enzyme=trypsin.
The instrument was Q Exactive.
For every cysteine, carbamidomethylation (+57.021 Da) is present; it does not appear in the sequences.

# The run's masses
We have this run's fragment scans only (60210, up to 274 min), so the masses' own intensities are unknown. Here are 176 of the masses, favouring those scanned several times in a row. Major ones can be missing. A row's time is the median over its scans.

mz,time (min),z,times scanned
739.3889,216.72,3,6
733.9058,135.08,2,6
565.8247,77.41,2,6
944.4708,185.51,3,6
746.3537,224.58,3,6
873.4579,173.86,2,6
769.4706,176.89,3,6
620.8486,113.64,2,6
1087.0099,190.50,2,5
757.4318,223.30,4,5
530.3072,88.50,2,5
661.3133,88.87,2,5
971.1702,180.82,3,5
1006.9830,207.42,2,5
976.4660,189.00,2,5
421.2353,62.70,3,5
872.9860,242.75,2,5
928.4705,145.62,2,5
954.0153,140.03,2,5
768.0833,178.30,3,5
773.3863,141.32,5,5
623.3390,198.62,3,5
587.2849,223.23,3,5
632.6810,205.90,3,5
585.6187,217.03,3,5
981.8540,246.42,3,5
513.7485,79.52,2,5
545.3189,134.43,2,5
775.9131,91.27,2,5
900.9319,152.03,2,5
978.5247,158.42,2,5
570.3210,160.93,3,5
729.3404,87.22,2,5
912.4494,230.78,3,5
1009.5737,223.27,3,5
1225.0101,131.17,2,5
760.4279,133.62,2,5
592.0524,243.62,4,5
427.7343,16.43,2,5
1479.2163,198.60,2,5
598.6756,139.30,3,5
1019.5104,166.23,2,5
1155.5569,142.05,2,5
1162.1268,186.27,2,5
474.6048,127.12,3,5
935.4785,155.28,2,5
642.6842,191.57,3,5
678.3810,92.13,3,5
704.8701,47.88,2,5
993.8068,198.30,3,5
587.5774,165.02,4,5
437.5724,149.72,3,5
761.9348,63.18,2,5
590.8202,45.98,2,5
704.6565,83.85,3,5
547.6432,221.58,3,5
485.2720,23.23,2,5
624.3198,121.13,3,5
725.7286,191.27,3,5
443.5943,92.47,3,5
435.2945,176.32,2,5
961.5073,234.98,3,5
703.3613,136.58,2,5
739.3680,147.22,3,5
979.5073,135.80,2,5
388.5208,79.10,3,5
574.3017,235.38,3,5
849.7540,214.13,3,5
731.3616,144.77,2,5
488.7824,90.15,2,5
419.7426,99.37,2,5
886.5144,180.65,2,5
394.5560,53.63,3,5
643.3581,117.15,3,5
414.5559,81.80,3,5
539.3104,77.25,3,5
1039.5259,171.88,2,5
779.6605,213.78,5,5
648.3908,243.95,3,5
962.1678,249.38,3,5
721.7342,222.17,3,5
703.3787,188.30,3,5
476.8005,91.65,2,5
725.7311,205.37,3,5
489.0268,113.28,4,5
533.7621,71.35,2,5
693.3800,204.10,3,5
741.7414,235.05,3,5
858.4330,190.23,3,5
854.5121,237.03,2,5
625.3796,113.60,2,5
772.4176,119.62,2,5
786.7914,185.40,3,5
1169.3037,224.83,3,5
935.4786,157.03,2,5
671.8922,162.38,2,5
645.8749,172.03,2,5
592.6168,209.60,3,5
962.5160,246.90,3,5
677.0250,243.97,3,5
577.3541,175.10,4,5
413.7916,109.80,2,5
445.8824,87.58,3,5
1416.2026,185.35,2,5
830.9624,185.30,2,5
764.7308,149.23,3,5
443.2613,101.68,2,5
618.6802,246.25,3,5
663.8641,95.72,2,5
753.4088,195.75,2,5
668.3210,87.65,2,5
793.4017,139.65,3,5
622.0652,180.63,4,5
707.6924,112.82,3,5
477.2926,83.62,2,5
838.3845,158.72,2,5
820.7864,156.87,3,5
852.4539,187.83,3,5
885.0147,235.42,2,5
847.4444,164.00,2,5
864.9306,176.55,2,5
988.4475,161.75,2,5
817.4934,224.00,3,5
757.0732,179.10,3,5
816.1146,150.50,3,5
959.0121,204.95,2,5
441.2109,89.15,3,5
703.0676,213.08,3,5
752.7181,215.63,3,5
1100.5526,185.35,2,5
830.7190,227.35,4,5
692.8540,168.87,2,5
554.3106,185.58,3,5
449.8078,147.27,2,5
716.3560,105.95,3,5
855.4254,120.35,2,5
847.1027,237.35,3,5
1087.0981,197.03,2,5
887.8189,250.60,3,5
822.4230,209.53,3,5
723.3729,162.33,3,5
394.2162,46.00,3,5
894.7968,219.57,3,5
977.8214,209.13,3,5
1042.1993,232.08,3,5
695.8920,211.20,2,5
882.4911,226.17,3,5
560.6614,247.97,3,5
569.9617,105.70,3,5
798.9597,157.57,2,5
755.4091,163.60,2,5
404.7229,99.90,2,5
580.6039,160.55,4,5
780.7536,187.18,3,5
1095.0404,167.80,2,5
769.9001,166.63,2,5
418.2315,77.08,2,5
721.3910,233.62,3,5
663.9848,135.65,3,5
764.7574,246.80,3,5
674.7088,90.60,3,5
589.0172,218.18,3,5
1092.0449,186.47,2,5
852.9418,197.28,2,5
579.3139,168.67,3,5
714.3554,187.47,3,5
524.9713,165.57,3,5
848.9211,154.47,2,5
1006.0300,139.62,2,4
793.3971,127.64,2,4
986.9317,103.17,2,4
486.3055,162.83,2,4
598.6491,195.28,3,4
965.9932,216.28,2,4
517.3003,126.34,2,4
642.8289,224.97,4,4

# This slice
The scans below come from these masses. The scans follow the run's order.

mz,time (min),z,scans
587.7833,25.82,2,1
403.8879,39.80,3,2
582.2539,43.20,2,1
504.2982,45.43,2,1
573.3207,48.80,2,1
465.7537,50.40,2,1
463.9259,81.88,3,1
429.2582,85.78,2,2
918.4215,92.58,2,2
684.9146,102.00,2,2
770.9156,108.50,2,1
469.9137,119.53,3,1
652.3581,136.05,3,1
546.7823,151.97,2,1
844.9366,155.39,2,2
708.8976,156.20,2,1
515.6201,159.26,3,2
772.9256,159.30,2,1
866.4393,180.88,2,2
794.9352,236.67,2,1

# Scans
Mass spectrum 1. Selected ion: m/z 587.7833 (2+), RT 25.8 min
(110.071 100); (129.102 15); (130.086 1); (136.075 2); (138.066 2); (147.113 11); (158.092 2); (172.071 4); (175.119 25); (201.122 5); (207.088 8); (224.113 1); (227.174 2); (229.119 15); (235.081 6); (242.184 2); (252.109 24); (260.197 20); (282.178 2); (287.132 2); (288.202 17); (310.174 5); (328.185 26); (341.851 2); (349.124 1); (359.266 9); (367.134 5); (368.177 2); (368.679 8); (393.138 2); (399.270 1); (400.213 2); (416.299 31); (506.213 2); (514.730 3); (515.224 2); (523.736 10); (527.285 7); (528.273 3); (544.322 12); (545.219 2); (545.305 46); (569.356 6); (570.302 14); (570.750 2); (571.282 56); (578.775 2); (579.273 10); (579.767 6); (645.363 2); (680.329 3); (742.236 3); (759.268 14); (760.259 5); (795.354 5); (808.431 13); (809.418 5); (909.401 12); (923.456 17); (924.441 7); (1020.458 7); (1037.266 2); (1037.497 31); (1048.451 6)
Possible sequences:
#1 HNDYNDLRK - almost certain
Peaks accounted for:
- 147.113: y1
- 416.299: y3
- 645.363: y5
- 808.431: y6
- 923.456: y7
- 1037.497: y8
- 252.109: b2
- 367.134: b3
- 759.268: b6
- 514.730: b8++
- 129.102: y1-H2O
- 130.086: y1-NH3
- 399.270: y3-NH3
- 235.081: b2-NH3
- 349.124: b3-H2O
- 742.236: b6-NH3
- 506.213: b8-NH3++
- 224.113: a2
- 578.775: precursor-H2O++
- 579.273: precursor-NH3++
- 201.122: DL-CO internal
- 229.119: DL internal
- 393.138: NDY internal
- 110.071: immonium H
- 136.075: immonium Y

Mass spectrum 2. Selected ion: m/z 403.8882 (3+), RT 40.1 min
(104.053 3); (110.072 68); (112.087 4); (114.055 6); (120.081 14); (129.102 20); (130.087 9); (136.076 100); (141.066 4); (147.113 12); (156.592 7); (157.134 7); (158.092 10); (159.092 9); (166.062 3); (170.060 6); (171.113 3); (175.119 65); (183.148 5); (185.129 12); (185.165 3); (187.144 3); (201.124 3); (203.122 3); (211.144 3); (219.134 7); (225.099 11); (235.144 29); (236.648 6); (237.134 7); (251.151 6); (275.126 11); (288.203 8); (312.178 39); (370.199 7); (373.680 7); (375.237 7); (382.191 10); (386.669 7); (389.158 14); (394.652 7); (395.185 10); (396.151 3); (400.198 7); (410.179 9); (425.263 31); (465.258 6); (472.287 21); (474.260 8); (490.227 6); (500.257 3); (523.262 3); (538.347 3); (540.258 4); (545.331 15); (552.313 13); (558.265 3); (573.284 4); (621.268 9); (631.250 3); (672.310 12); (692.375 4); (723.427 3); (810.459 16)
Possible sequences:
#1 YVHSANILHR - almost certain
Peaks accounted for:
- 175.119: y1
- 312.178: y2
- 156.592: y2++
- 425.263: y3
- 538.347: y4
- 723.427: y6
- 810.459: y7
- 474.260: y8++
- 400.198: b3
- 558.265: b5
- 672.310: b6
- 158.092: y1-NH3
- 465.258: y8-H2O++
- 382.191: b3-H2O
- 540.258: b5-H2O
- 235.144: a2
- 225.099: HS internal
- 237.134: VH internal
- 251.151: LH internal
- 410.179: HSAN internal
- 110.072: immonium H
- 112.087: immonium R-NH3
- 136.076: immonium Y

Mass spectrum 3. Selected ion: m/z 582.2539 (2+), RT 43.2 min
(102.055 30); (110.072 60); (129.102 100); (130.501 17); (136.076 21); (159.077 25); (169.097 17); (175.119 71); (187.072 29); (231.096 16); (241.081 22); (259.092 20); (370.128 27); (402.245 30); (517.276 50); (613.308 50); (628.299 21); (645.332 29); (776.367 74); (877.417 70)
Possible sequences:
#1 EEEMQDLNR - almost certain
Peaks accounted for:
- 175.119: y1
- 402.245: y3
- 517.276: y4
- 645.332: y5
- 776.367: y6
- 259.092: b2
- 628.299: y5-NH3
- 241.081: b2-H2O
- 370.128: b3-H2O
- 102.055: a1
- 231.096: a2

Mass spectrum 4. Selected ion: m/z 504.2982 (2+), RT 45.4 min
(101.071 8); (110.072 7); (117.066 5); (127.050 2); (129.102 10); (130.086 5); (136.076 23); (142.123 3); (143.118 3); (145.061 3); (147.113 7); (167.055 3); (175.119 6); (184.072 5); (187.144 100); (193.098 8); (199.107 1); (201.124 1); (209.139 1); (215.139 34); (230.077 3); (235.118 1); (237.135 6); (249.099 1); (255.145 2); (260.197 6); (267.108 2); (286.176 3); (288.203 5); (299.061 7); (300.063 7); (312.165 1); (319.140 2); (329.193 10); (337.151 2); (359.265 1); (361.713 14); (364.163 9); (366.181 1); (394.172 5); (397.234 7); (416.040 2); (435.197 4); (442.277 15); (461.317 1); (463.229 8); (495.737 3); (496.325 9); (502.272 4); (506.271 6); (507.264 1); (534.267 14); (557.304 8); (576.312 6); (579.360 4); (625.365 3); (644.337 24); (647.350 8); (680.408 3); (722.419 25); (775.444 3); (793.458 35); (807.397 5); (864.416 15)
Possible sequences:
#1 TIAPEHVLK - almost certain
Peaks accounted for:
- 147.113: y1
- 260.197: y2
- 359.265: y3
- 496.325: y4
- 625.365: y5
- 722.419: y6
- 361.713: y6++
- 793.458: y7
- 397.234: y7++
- 215.139: b2
- 286.176: b3
- 129.102: y1-H2O
- 130.086: y1-NH3
- 775.444: y7-H2O
- 187.144: a2
- 209.139: HV-CO internal
- 237.135: HV internal
- 249.099: EH-H2O internal
- 267.108: EH internal
- 364.163: PEH internal
- 435.197: APEH internal
- 463.229: PEHV internal
- 576.312: PEHVL internal
- 110.072: immonium H

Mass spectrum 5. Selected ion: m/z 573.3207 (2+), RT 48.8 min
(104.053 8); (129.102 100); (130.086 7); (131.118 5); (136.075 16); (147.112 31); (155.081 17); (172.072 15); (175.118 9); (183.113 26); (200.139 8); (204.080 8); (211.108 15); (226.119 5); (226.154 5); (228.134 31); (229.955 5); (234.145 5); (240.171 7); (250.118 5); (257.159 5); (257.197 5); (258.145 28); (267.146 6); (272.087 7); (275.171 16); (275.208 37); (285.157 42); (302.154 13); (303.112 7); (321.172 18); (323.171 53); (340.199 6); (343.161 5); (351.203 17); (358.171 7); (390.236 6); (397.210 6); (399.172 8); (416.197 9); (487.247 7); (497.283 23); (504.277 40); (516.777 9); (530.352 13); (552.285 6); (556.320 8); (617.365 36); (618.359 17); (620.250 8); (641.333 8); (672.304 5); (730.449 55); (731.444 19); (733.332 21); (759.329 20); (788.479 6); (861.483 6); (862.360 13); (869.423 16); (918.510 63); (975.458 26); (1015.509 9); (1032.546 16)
Possible sequences:
#1 LNGMLLNDKK - almost certain
Peaks accounted for:
- 147.112: y1
- 275.208: y2
- 390.236: y3
- 504.277: y4
- 617.365: y5
- 730.449: y6
- 861.483: y7
- 918.510: y8
- 1032.546: y9
- 516.777: y9++
- 228.134: b2
- 285.157: b3
- 416.197: b4
- 129.102: y1-H2O
- 130.086: y1-NH3
- 257.197: y2-H2O
- 487.247: y4-NH3
- 1015.509: y9-NH3
- 211.108: b2-NH3
- 267.146: b3-H2O
- 399.172: b4-NH3
- 200.139: a2
- 257.159: a3
- 172.072: NG internal
- 302.154: GML internal
- 303.112: NGM internal
- 343.161: LND internal
- 358.171: NDK internal
- 104.053: immonium M

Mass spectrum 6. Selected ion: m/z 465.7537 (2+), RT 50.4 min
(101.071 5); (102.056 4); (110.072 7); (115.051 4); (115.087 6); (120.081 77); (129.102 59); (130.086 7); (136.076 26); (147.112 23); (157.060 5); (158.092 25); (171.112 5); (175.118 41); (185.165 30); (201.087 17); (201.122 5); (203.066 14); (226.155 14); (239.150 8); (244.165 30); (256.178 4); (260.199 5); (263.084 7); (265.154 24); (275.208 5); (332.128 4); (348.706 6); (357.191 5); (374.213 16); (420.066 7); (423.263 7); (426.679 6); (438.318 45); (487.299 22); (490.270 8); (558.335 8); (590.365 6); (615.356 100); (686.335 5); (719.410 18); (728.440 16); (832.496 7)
Possible sequences:
#1 SDIGALAQR - almost certain
Peaks accounted for:
- 175.118: y1
- 374.213: y3
- 487.299: y4
- 558.335: y5
- 615.356: y6
- 728.440: y7
- 203.066: b2
- 158.092: y1-NH3
- 357.191: y3-NH3
- 101.071: immonium Q

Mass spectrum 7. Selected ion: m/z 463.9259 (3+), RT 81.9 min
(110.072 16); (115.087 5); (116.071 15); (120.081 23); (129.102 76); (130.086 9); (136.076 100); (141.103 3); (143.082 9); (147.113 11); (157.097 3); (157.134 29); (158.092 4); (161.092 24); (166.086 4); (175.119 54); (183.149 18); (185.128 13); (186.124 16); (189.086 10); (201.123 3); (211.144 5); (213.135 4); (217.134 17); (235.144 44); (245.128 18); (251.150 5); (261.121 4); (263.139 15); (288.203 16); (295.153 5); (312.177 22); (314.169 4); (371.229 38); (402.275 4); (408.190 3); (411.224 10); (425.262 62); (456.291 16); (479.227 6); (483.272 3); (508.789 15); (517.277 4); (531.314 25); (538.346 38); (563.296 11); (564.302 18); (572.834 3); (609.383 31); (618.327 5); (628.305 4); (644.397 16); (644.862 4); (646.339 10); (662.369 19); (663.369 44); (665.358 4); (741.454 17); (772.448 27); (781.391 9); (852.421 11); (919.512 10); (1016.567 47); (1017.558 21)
Possible sequences:
#1 TSGKPFYAILHR - almost certain
Peaks accounted for:
- 175.119: y1
- 312.177: y2
- 425.262: y3
- 213.135: y3++
- 538.346: y4
- 609.383: y5
- 772.448: y6
- 919.512: y7
- 1016.567: y8
- 508.789: y8++
- 572.834: y9++
- 644.862: y11++
- 189.086: b2
- 618.327: b6
- 781.391: b7
- 852.421: b8
- 158.092: y1-NH3
- 295.153: y2-NH3
- 161.092: a2
- 157.134: AI-CO internal
- 185.128: AI internal
- 186.124: GK internal
- 217.134: PF-CO internal
- 245.128: PF internal
- 251.150: LH internal
- 408.190: PFY internal
- 479.227: PFYA internal
- 110.072: immonium H
- 120.081: immonium F
- 136.076: immonium Y

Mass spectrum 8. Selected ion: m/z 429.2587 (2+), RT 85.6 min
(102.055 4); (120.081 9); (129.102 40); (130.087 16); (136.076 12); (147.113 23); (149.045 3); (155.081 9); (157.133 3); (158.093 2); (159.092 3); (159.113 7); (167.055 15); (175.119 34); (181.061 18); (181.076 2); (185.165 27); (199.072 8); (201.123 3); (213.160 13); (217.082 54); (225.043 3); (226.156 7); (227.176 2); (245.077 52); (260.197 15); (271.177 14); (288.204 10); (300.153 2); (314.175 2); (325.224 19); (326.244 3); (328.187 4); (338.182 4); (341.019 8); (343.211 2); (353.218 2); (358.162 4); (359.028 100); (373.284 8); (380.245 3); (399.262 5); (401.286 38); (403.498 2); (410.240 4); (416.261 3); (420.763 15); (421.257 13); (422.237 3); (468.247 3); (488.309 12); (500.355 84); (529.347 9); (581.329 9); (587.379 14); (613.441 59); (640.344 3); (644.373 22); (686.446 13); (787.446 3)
Possible sequences:
#1 DEIVLLR - less likely
#2 DEIVILR - less likely
#3 DELVILR - less likely
These differ only by I and L, which have the same mass.
Peaks accounted for, assuming the first:
- 175.119: y1
- 288.204: y2
- 401.286: y3
- 500.355: y4
- 613.441: y5
- 245.077: b2
- 358.162: b3
- 158.093: y1-NH3
- 271.177: y2-NH3
- 217.082: a2
- 326.244: IVL internal
- 102.055: immonium E

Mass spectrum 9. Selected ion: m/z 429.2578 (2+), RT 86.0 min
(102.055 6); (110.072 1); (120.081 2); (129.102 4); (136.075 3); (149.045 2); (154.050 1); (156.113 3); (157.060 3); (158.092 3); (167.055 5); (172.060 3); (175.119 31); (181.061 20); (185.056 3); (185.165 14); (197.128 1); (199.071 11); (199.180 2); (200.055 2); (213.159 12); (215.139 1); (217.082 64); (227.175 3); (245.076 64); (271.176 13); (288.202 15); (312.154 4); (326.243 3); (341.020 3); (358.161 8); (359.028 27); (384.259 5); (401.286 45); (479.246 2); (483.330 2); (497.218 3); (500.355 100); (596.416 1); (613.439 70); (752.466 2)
Possible sequences:
#1 DEIVLLR - less likely
#2 DEIVILR - less likely
#3 DELVILR - less likely
These differ only by I and L, which have the same mass.
Peaks accounted for, assuming the first:
- 175.119: y1
- 288.202: y2
- 401.286: y3
- 500.355: y4
- 613.439: y5
- 245.076: b2
- 358.161: b3
- 158.092: y1-NH3
- 271.176: y2-NH3
- 384.259: y3-NH3
- 483.330: y4-NH3
- 596.416: y5-NH3
- 217.082: a2
- 185.165: IV-CO internal
- 199.180: LL-CO internal
- 213.159: IV internal
- 227.175: LL internal
- 326.243: IVL internal
- 102.055: immonium E

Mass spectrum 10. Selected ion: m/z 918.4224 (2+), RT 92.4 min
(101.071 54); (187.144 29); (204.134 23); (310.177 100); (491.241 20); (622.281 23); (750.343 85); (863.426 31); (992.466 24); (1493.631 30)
Possible sequences:
#1 TLQEENEEIGAMASEGK - highly likely
Peaks accounted for:
- 204.134: y2
- 491.241: y5
- 622.281: y6
- 750.343: y8
- 863.426: y9
- 992.466: y10
- 1493.631: y14
- 187.144: a2
- 101.071: immonium Q

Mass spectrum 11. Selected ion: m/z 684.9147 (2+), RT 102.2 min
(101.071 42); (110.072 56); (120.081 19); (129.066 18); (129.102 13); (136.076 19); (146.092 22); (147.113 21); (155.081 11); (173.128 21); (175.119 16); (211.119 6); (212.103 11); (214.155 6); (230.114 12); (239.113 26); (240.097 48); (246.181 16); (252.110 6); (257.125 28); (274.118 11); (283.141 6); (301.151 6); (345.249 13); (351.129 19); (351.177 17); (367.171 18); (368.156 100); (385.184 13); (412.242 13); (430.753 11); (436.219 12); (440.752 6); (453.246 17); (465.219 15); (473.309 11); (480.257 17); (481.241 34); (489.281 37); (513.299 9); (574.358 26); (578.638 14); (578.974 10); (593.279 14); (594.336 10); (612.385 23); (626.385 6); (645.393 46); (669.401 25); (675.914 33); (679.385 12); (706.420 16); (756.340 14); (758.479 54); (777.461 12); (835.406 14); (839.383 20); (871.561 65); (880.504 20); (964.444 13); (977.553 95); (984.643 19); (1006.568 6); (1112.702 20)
Possible sequences:
#1 QQQILLATQVVK - almost certain
Peaks accounted for:
- 147.113: y1
- 246.181: y2
- 345.249: y3
- 473.309: y4
- 574.358: y5
- 645.393: y6
- 758.479: y7
- 871.561: y8
- 984.643: y9
- 1112.702: y10
- 257.125: b2
- 385.184: b3
- 129.102: y1-H2O
- 239.113: b2-H2O
- 240.097: b2-NH3
- 367.171: b3-H2O
- 368.156: b3-NH3
- 480.257: b4-H2O
- 481.241: b4-NH3
- 706.420: b6-H2O
- 777.461: b7-H2O
- 1006.568: b9-H2O
- 101.071: a1
- 675.914: precursor-H2O++
- 212.103: TQ-H2O internal
- 230.114: TQ internal
- 283.141: ATQ-H2O internal
- 301.151: ATQ internal

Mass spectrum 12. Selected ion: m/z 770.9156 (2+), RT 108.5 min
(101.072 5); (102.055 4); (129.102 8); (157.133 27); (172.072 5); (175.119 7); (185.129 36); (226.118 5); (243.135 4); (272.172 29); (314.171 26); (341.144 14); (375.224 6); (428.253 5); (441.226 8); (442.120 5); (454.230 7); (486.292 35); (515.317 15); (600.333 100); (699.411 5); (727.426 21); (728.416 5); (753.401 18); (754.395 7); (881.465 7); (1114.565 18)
Possible sequences:
#1 ALELSEQAVPQDLK - highly likely
Peaks accounted for:
- 375.224: y3
- 600.333: y5
- 699.411: y6
- 1114.565: y10
- 185.129: b2
- 314.171: b3
- 129.102: y1-H2O
- 881.465: y8-NH3
- 157.133: a2
- 226.118: PQ internal
- 243.135: LE internal
- 341.144: PQD internal
- 454.230: PQDL internal
- 101.072: immonium Q
- 102.055: immonium E

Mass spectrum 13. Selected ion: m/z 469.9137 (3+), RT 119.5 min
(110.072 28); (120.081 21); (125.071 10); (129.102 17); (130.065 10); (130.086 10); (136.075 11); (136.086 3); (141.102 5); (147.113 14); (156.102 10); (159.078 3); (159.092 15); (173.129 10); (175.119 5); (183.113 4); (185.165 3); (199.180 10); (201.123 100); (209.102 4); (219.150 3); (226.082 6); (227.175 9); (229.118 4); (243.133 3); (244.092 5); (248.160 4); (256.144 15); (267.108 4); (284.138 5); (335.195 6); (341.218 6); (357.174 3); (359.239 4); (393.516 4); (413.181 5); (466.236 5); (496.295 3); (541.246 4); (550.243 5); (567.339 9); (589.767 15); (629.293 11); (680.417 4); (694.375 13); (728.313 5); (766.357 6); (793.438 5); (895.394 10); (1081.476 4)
Possible sequences: none found

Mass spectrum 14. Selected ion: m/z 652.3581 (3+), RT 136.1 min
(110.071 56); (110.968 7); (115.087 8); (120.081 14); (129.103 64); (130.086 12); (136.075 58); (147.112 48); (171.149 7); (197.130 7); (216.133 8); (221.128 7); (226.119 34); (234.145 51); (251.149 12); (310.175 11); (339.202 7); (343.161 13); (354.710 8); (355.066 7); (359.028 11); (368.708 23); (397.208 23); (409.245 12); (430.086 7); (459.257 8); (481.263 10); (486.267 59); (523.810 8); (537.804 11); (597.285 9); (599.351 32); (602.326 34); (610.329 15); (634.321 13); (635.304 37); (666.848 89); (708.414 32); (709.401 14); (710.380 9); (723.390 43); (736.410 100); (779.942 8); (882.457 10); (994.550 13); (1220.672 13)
Possible sequences:
#1 RLTDLHPQIEELLYSK - almost certain
Peaks accounted for:
- 147.112: y1
- 234.145: y2
- 397.208: y3
- 994.550: y8
- 610.329: y10++
- 486.267: b4
- 599.351: b5
- 736.410: b6
- 368.708: b6++
- 481.263: b8++
- 537.804: b9++
- 602.326: b10++
- 666.848: b11++
- 723.390: b12++
- 779.942: b13++
- 129.103: y1-H2O
- 130.086: y1-NH3
- 216.133: y2-H2O
- 708.414: a6
- 226.119: PQ internal
- 251.149: LH internal
- 339.202: PQI internal
- 597.285: PQIEE internal
- 110.071: immonium H
- 136.075: immonium Y

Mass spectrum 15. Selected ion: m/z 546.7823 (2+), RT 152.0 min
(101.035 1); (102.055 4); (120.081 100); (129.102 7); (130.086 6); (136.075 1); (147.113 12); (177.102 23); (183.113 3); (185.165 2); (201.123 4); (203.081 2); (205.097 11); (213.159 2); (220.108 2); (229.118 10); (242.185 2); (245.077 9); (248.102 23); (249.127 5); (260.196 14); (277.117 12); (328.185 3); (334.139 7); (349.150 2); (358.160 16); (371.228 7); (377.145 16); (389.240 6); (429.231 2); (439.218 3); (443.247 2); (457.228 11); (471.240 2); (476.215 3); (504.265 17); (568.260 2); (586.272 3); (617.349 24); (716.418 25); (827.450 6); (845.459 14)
Possible sequences:
#1 [Carbamyl]-GFEVIDEIK - highly likely
Peaks accounted for:
- 147.113: y1
- 260.196: y2
- 389.240: y3
- 504.265: y4
- 617.349: y5
- 716.418: y6
- 845.459: y7
- 101.035: b1
- 248.102: b2
- 377.145: b3
- 476.215: b4
- 129.102: y1-H2O
- 130.086: y1-NH3
- 242.185: y2-H2O
- 371.228: y3-H2O
- 827.450: y7-H2O
- 220.108: a2
- 349.150: a3
- 185.165: VI-CO internal
- 201.123: EV-CO internal
- 213.159: VI internal
- 229.118: EV internal
- 245.077: DE internal
- 277.117: FE internal
- 328.185: VID internal
- 358.160: IDE internal
- 457.228: EVID internal
- 102.055: immonium E
- 120.081: immonium F

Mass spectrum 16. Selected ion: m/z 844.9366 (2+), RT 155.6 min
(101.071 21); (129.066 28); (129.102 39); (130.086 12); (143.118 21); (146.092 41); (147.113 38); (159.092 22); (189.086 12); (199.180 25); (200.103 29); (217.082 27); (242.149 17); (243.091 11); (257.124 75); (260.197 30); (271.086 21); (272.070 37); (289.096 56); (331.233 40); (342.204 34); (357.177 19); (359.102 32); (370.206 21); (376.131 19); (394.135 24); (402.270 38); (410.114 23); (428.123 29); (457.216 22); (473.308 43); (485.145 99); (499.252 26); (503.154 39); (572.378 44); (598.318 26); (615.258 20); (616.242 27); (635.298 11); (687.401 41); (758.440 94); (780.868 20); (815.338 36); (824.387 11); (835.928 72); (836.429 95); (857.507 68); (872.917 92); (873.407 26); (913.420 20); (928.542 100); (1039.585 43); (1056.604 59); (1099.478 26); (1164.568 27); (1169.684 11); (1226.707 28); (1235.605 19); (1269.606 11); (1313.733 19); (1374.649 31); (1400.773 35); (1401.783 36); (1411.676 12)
Possible sequences:
#1 QCSSGLQAVADVAAAIK - almost certain
Peaks accounted for:
- 147.113: y1
- 260.197: y2
- 331.233: y3
- 402.270: y4
- 473.308: y5
- 572.378: y6
- 687.401: y7
- 758.440: y8
- 857.507: y9
- 928.542: y10
- 1056.604: y11
- 1169.684: y12
- 1226.707: y13
- 1313.733: y14
- 1400.773: y15
- 289.096: b2
- 376.131: b3
- 129.102: y1-H2O
- 130.086: y1-NH3
- 1039.585: y11-NH3
- 271.086: b2-H2O
- 272.070: b2-NH3
- 359.102: b3-NH3
- 503.154: b5-NH3
- 615.258: b6-H2O
- 616.242: b6-NH3
- 815.338: b8-NH3
- 913.420: b9-H2O
- 1099.478: b11-H2O
- 101.071: a1
- 835.928: precursor-H2O++
- 200.103: QA internal
- 242.149: LQ internal
- 357.177: AVAD internal
- 370.206: GLQA internal
- 836.429: precursor-H2O++ 13C
- 1401.783: y15 13C

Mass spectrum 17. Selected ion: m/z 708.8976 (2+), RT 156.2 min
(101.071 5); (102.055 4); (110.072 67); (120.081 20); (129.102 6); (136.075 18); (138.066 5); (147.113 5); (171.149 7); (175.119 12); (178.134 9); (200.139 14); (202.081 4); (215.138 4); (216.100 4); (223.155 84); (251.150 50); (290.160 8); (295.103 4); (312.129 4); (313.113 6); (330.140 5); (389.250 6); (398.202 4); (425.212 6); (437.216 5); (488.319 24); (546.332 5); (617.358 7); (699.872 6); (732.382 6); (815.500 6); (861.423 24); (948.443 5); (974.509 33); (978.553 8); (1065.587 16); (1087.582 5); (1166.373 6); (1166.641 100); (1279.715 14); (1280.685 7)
Possible sequences:
#1 HITSYLVDLLSR - highly likely
Peaks accounted for:
- 175.119: y1
- 488.319: y4
- 815.500: y7
- 978.553: y8
- 1065.587: y9
- 1166.641: y10
- 1279.715: y11
- 251.150: b2
- 223.155: a2
- 215.138: IT internal
- 110.072: immonium H
- 136.075: immonium Y
Likely co-fragmented peptide: QSNILEDLDTLR (2+), giving b2 216.100, b3 330.140, y3 389.250, y5 617.358, y8 974.509

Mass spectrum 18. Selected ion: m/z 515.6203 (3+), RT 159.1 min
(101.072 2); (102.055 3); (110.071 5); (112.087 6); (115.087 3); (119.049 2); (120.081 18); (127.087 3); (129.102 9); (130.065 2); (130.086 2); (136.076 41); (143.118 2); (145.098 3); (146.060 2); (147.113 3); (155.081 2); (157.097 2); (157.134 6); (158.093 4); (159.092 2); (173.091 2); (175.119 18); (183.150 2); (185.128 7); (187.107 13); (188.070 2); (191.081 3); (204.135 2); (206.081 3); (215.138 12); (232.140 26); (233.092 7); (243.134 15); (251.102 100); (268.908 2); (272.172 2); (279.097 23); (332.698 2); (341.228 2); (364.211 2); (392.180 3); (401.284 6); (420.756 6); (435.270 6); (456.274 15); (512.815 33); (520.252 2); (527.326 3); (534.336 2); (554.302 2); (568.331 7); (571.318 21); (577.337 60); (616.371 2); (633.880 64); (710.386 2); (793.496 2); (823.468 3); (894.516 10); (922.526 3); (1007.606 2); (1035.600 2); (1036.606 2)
Possible sequences:
#1 DYLEIALRPLEGR - almost certain
Peaks accounted for:
- 175.119: y1
- 232.140: y2
- 571.318: y5
- 364.211: y6++
- 420.756: y7++
- 456.274: y8++
- 512.815: y9++
- 577.337: y10++
- 633.880: y11++
- 279.097: b2
- 392.180: b3
- 158.093: y1-NH3
- 894.516: y8-NH3
- 1007.606: y9-NH3
- 568.331: y10-H2O++
- 251.102: a2
- 157.134: IA-CO internal
- 185.128: IA internal
- 215.138: LE-CO internal
- 243.134: LE internal
- 341.228: ALR internal
- 102.055: immonium E
- 112.087: immonium R-NH3
- 136.076: immonium Y

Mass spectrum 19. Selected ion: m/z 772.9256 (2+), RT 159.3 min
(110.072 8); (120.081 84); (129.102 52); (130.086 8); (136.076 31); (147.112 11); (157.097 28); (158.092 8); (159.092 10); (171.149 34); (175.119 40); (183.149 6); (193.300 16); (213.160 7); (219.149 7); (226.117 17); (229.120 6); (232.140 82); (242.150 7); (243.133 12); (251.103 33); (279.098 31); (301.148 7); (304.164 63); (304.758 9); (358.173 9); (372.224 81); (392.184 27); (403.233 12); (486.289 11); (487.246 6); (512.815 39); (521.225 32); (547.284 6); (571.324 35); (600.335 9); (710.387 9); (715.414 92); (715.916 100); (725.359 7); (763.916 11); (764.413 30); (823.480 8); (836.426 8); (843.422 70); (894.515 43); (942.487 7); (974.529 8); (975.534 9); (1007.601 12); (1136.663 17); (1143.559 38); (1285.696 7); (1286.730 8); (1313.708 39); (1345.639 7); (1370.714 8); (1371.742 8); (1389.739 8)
Same neutral mass as scan 18, at another charge and at about the same time. Recurring here: scan 18's b2, b3, y1, y2, y5 and y9++.
Possible sequences:
#1 DYLEIALRPLEGR - almost certain
Peaks accounted for:
- 175.119: y1
- 232.140: y2
- 571.324: y5
- 512.815: y9++
- 715.414: y12++
- 279.098: b2
- 392.184: b3
- 521.225: b4
- 974.529: b8
- 1313.708: b11
- 1370.714: b12
- 158.092: y1-NH3
- 710.387: y6-NH3
- 823.480: y7-NH3
- 894.515: y8-NH3
- 1007.601: y9-NH3
- 251.103: a2
- 763.916: precursor-H2O++
- 764.413: precursor-NH3++
- 243.133: LE internal
- 136.076: immonium Y
- 715.916: y12++ 13C
- 975.534: b8 13C

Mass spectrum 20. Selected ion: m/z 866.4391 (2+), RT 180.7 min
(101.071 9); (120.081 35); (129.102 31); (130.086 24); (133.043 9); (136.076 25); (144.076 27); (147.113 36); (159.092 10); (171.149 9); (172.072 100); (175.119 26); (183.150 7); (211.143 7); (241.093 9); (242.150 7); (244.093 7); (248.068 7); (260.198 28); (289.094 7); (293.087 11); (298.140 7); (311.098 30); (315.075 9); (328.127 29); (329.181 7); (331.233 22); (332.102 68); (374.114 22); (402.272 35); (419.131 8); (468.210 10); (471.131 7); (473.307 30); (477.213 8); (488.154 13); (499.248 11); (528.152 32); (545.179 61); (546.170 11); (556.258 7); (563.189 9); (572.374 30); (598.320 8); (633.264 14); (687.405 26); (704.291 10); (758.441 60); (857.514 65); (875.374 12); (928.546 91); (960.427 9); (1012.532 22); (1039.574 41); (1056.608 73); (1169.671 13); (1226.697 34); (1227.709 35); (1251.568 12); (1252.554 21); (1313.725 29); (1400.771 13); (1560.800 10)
Relative to scan 16, the neutral mass is about 43.01 Da heavier. Shared peaks include that scan's y8, y9, y10, y11, y12, y13, y14 and y15. Shifted by that mass: scan 16's b2 to 332.102, b3 to 419.131.
Possible sequences:
#1 [Carbamyl]-QCSSGLQAVADVAAAIK - highly likely
Peaks accounted for:
- 147.113: y1
- 260.198: y2
- 331.233: y3
- 402.272: y4
- 473.307: y5
- 572.374: y6
- 687.405: y7
- 758.441: y8
- 857.514: y9
- 928.546: y10
- 1056.608: y11
- 1169.671: y12
- 1226.697: y13
- 1313.725: y14
- 1400.771: y15
- 1560.800: y16
- 172.072: b1
- 332.102: b2
- 419.131: b3
- 563.189: b5
- 875.374: b8
- 129.102: y1-H2O
- 130.086: y1-NH3
- 1039.574: y11-NH3
- 315.075: b2-NH3
- 488.154: b4-H2O
- 545.179: b5-H2O
- 546.170: b5-NH3
- 144.076: a1
- 242.150: LQ internal
- 248.068: CS internal
- 101.071: immonium Q
- 133.043: immonium C(cam)
- 1227.709: y13 13C

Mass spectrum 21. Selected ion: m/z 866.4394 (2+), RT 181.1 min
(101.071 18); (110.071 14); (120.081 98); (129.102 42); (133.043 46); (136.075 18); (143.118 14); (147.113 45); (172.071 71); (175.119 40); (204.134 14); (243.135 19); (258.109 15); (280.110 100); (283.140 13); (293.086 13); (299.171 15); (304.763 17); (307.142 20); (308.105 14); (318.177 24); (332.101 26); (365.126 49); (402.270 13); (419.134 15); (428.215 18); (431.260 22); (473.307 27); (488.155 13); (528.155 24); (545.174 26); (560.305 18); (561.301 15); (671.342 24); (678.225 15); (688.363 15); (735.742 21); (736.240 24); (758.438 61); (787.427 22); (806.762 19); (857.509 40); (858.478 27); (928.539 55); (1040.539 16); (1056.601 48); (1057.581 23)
The same precursor as scan 20 and at about the same time. Shared peaks include that scan's b3, y1, y4, y5, y8, y9, y10 and y11.
Possible sequences:
#1 [Carbamyl]-QCSSGLQAVADVAAAIK - highly likely
Peaks accounted for:
- 147.113: y1
- 402.270: y4
- 473.307: y5
- 758.438: y8
- 857.509: y9
- 928.539: y10
- 1056.601: y11
- 172.071: b1
- 332.101: b2
- 419.134: b3
- 129.102: y1-H2O
- 488.155: b4-H2O
- 545.174: b5-H2O
- 299.171: GLQ internal
- 101.071: immonium Q
- 133.043: immonium C(cam)

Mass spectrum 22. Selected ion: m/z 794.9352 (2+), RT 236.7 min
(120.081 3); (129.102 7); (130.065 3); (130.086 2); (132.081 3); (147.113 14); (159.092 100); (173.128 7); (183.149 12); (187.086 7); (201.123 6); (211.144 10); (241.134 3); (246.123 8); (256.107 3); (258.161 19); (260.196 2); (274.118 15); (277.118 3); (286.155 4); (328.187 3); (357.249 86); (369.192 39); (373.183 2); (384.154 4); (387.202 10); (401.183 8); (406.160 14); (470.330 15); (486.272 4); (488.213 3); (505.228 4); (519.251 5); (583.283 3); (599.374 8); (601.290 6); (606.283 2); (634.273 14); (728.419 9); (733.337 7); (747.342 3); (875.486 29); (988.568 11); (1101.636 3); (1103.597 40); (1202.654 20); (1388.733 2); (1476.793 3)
Possible sequences:
#1 LSWVDIFEEIPIK - almost certain
Peaks accounted for:
- 147.113: y1
- 260.196: y2
- 357.249: y3
- 470.330: y4
- 599.374: y5
- 728.419: y6
- 875.486: y7
- 988.568: y8
- 1103.597: y9
- 1202.654: y10
- 1388.733: y11
- 201.123: b2
- 387.202: b3
- 486.272: b4
- 601.290: b5
- 129.102: y1-H2O
- 130.086: y1-NH3
- 369.192: b3-H2O
- 583.283: b5-H2O
- 173.128: a2
- 183.149: IP-CO internal
- 211.144: IP internal
- 246.123: SW-CO internal
- 256.107: SW-H2O internal
- 258.161: WV-CO internal
- 274.118: SW internal
- 277.118: FE internal
- 286.155: WV internal
- 328.187: VDI internal
- 373.183: SWV internal
- 401.183: WVD internal
- 406.160: FEE internal
- 488.213: SWVD internal
- 505.228: DIFE internal
- 120.081: immonium F
- 159.092: immonium W

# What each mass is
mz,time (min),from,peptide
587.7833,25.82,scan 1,HNDYNDLRK
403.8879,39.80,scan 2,YVHSANILHR
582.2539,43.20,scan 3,EEEMQDLNR
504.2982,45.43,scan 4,TIAPEHVLK
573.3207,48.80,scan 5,LNGMLLNDKK
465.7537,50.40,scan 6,SDIGALAQR
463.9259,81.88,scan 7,TSGKPFYAILHR
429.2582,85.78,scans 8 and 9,DEIVLLR (I or L uncertain)
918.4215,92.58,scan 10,TLQEENEEIGAMASEGK
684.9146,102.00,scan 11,QQQILLATQVVK
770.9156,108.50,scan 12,ALELSEQAVPQDLK
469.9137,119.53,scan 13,not assigned
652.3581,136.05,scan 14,RLTDLHPQIEELLYSK
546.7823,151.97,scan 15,[Carbamyl]-GFEVIDEIK
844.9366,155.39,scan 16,QCSSGLQAVADVAAAIK
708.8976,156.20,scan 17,HITSYLVDLLSR
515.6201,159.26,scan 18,DYLEIALRPLEGR
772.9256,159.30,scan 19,DYLEIALRPLEGR
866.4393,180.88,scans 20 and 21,[Carbamyl]-QCSSGLQAVADVAAAIK
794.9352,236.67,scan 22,LSWVDIFEEIPIK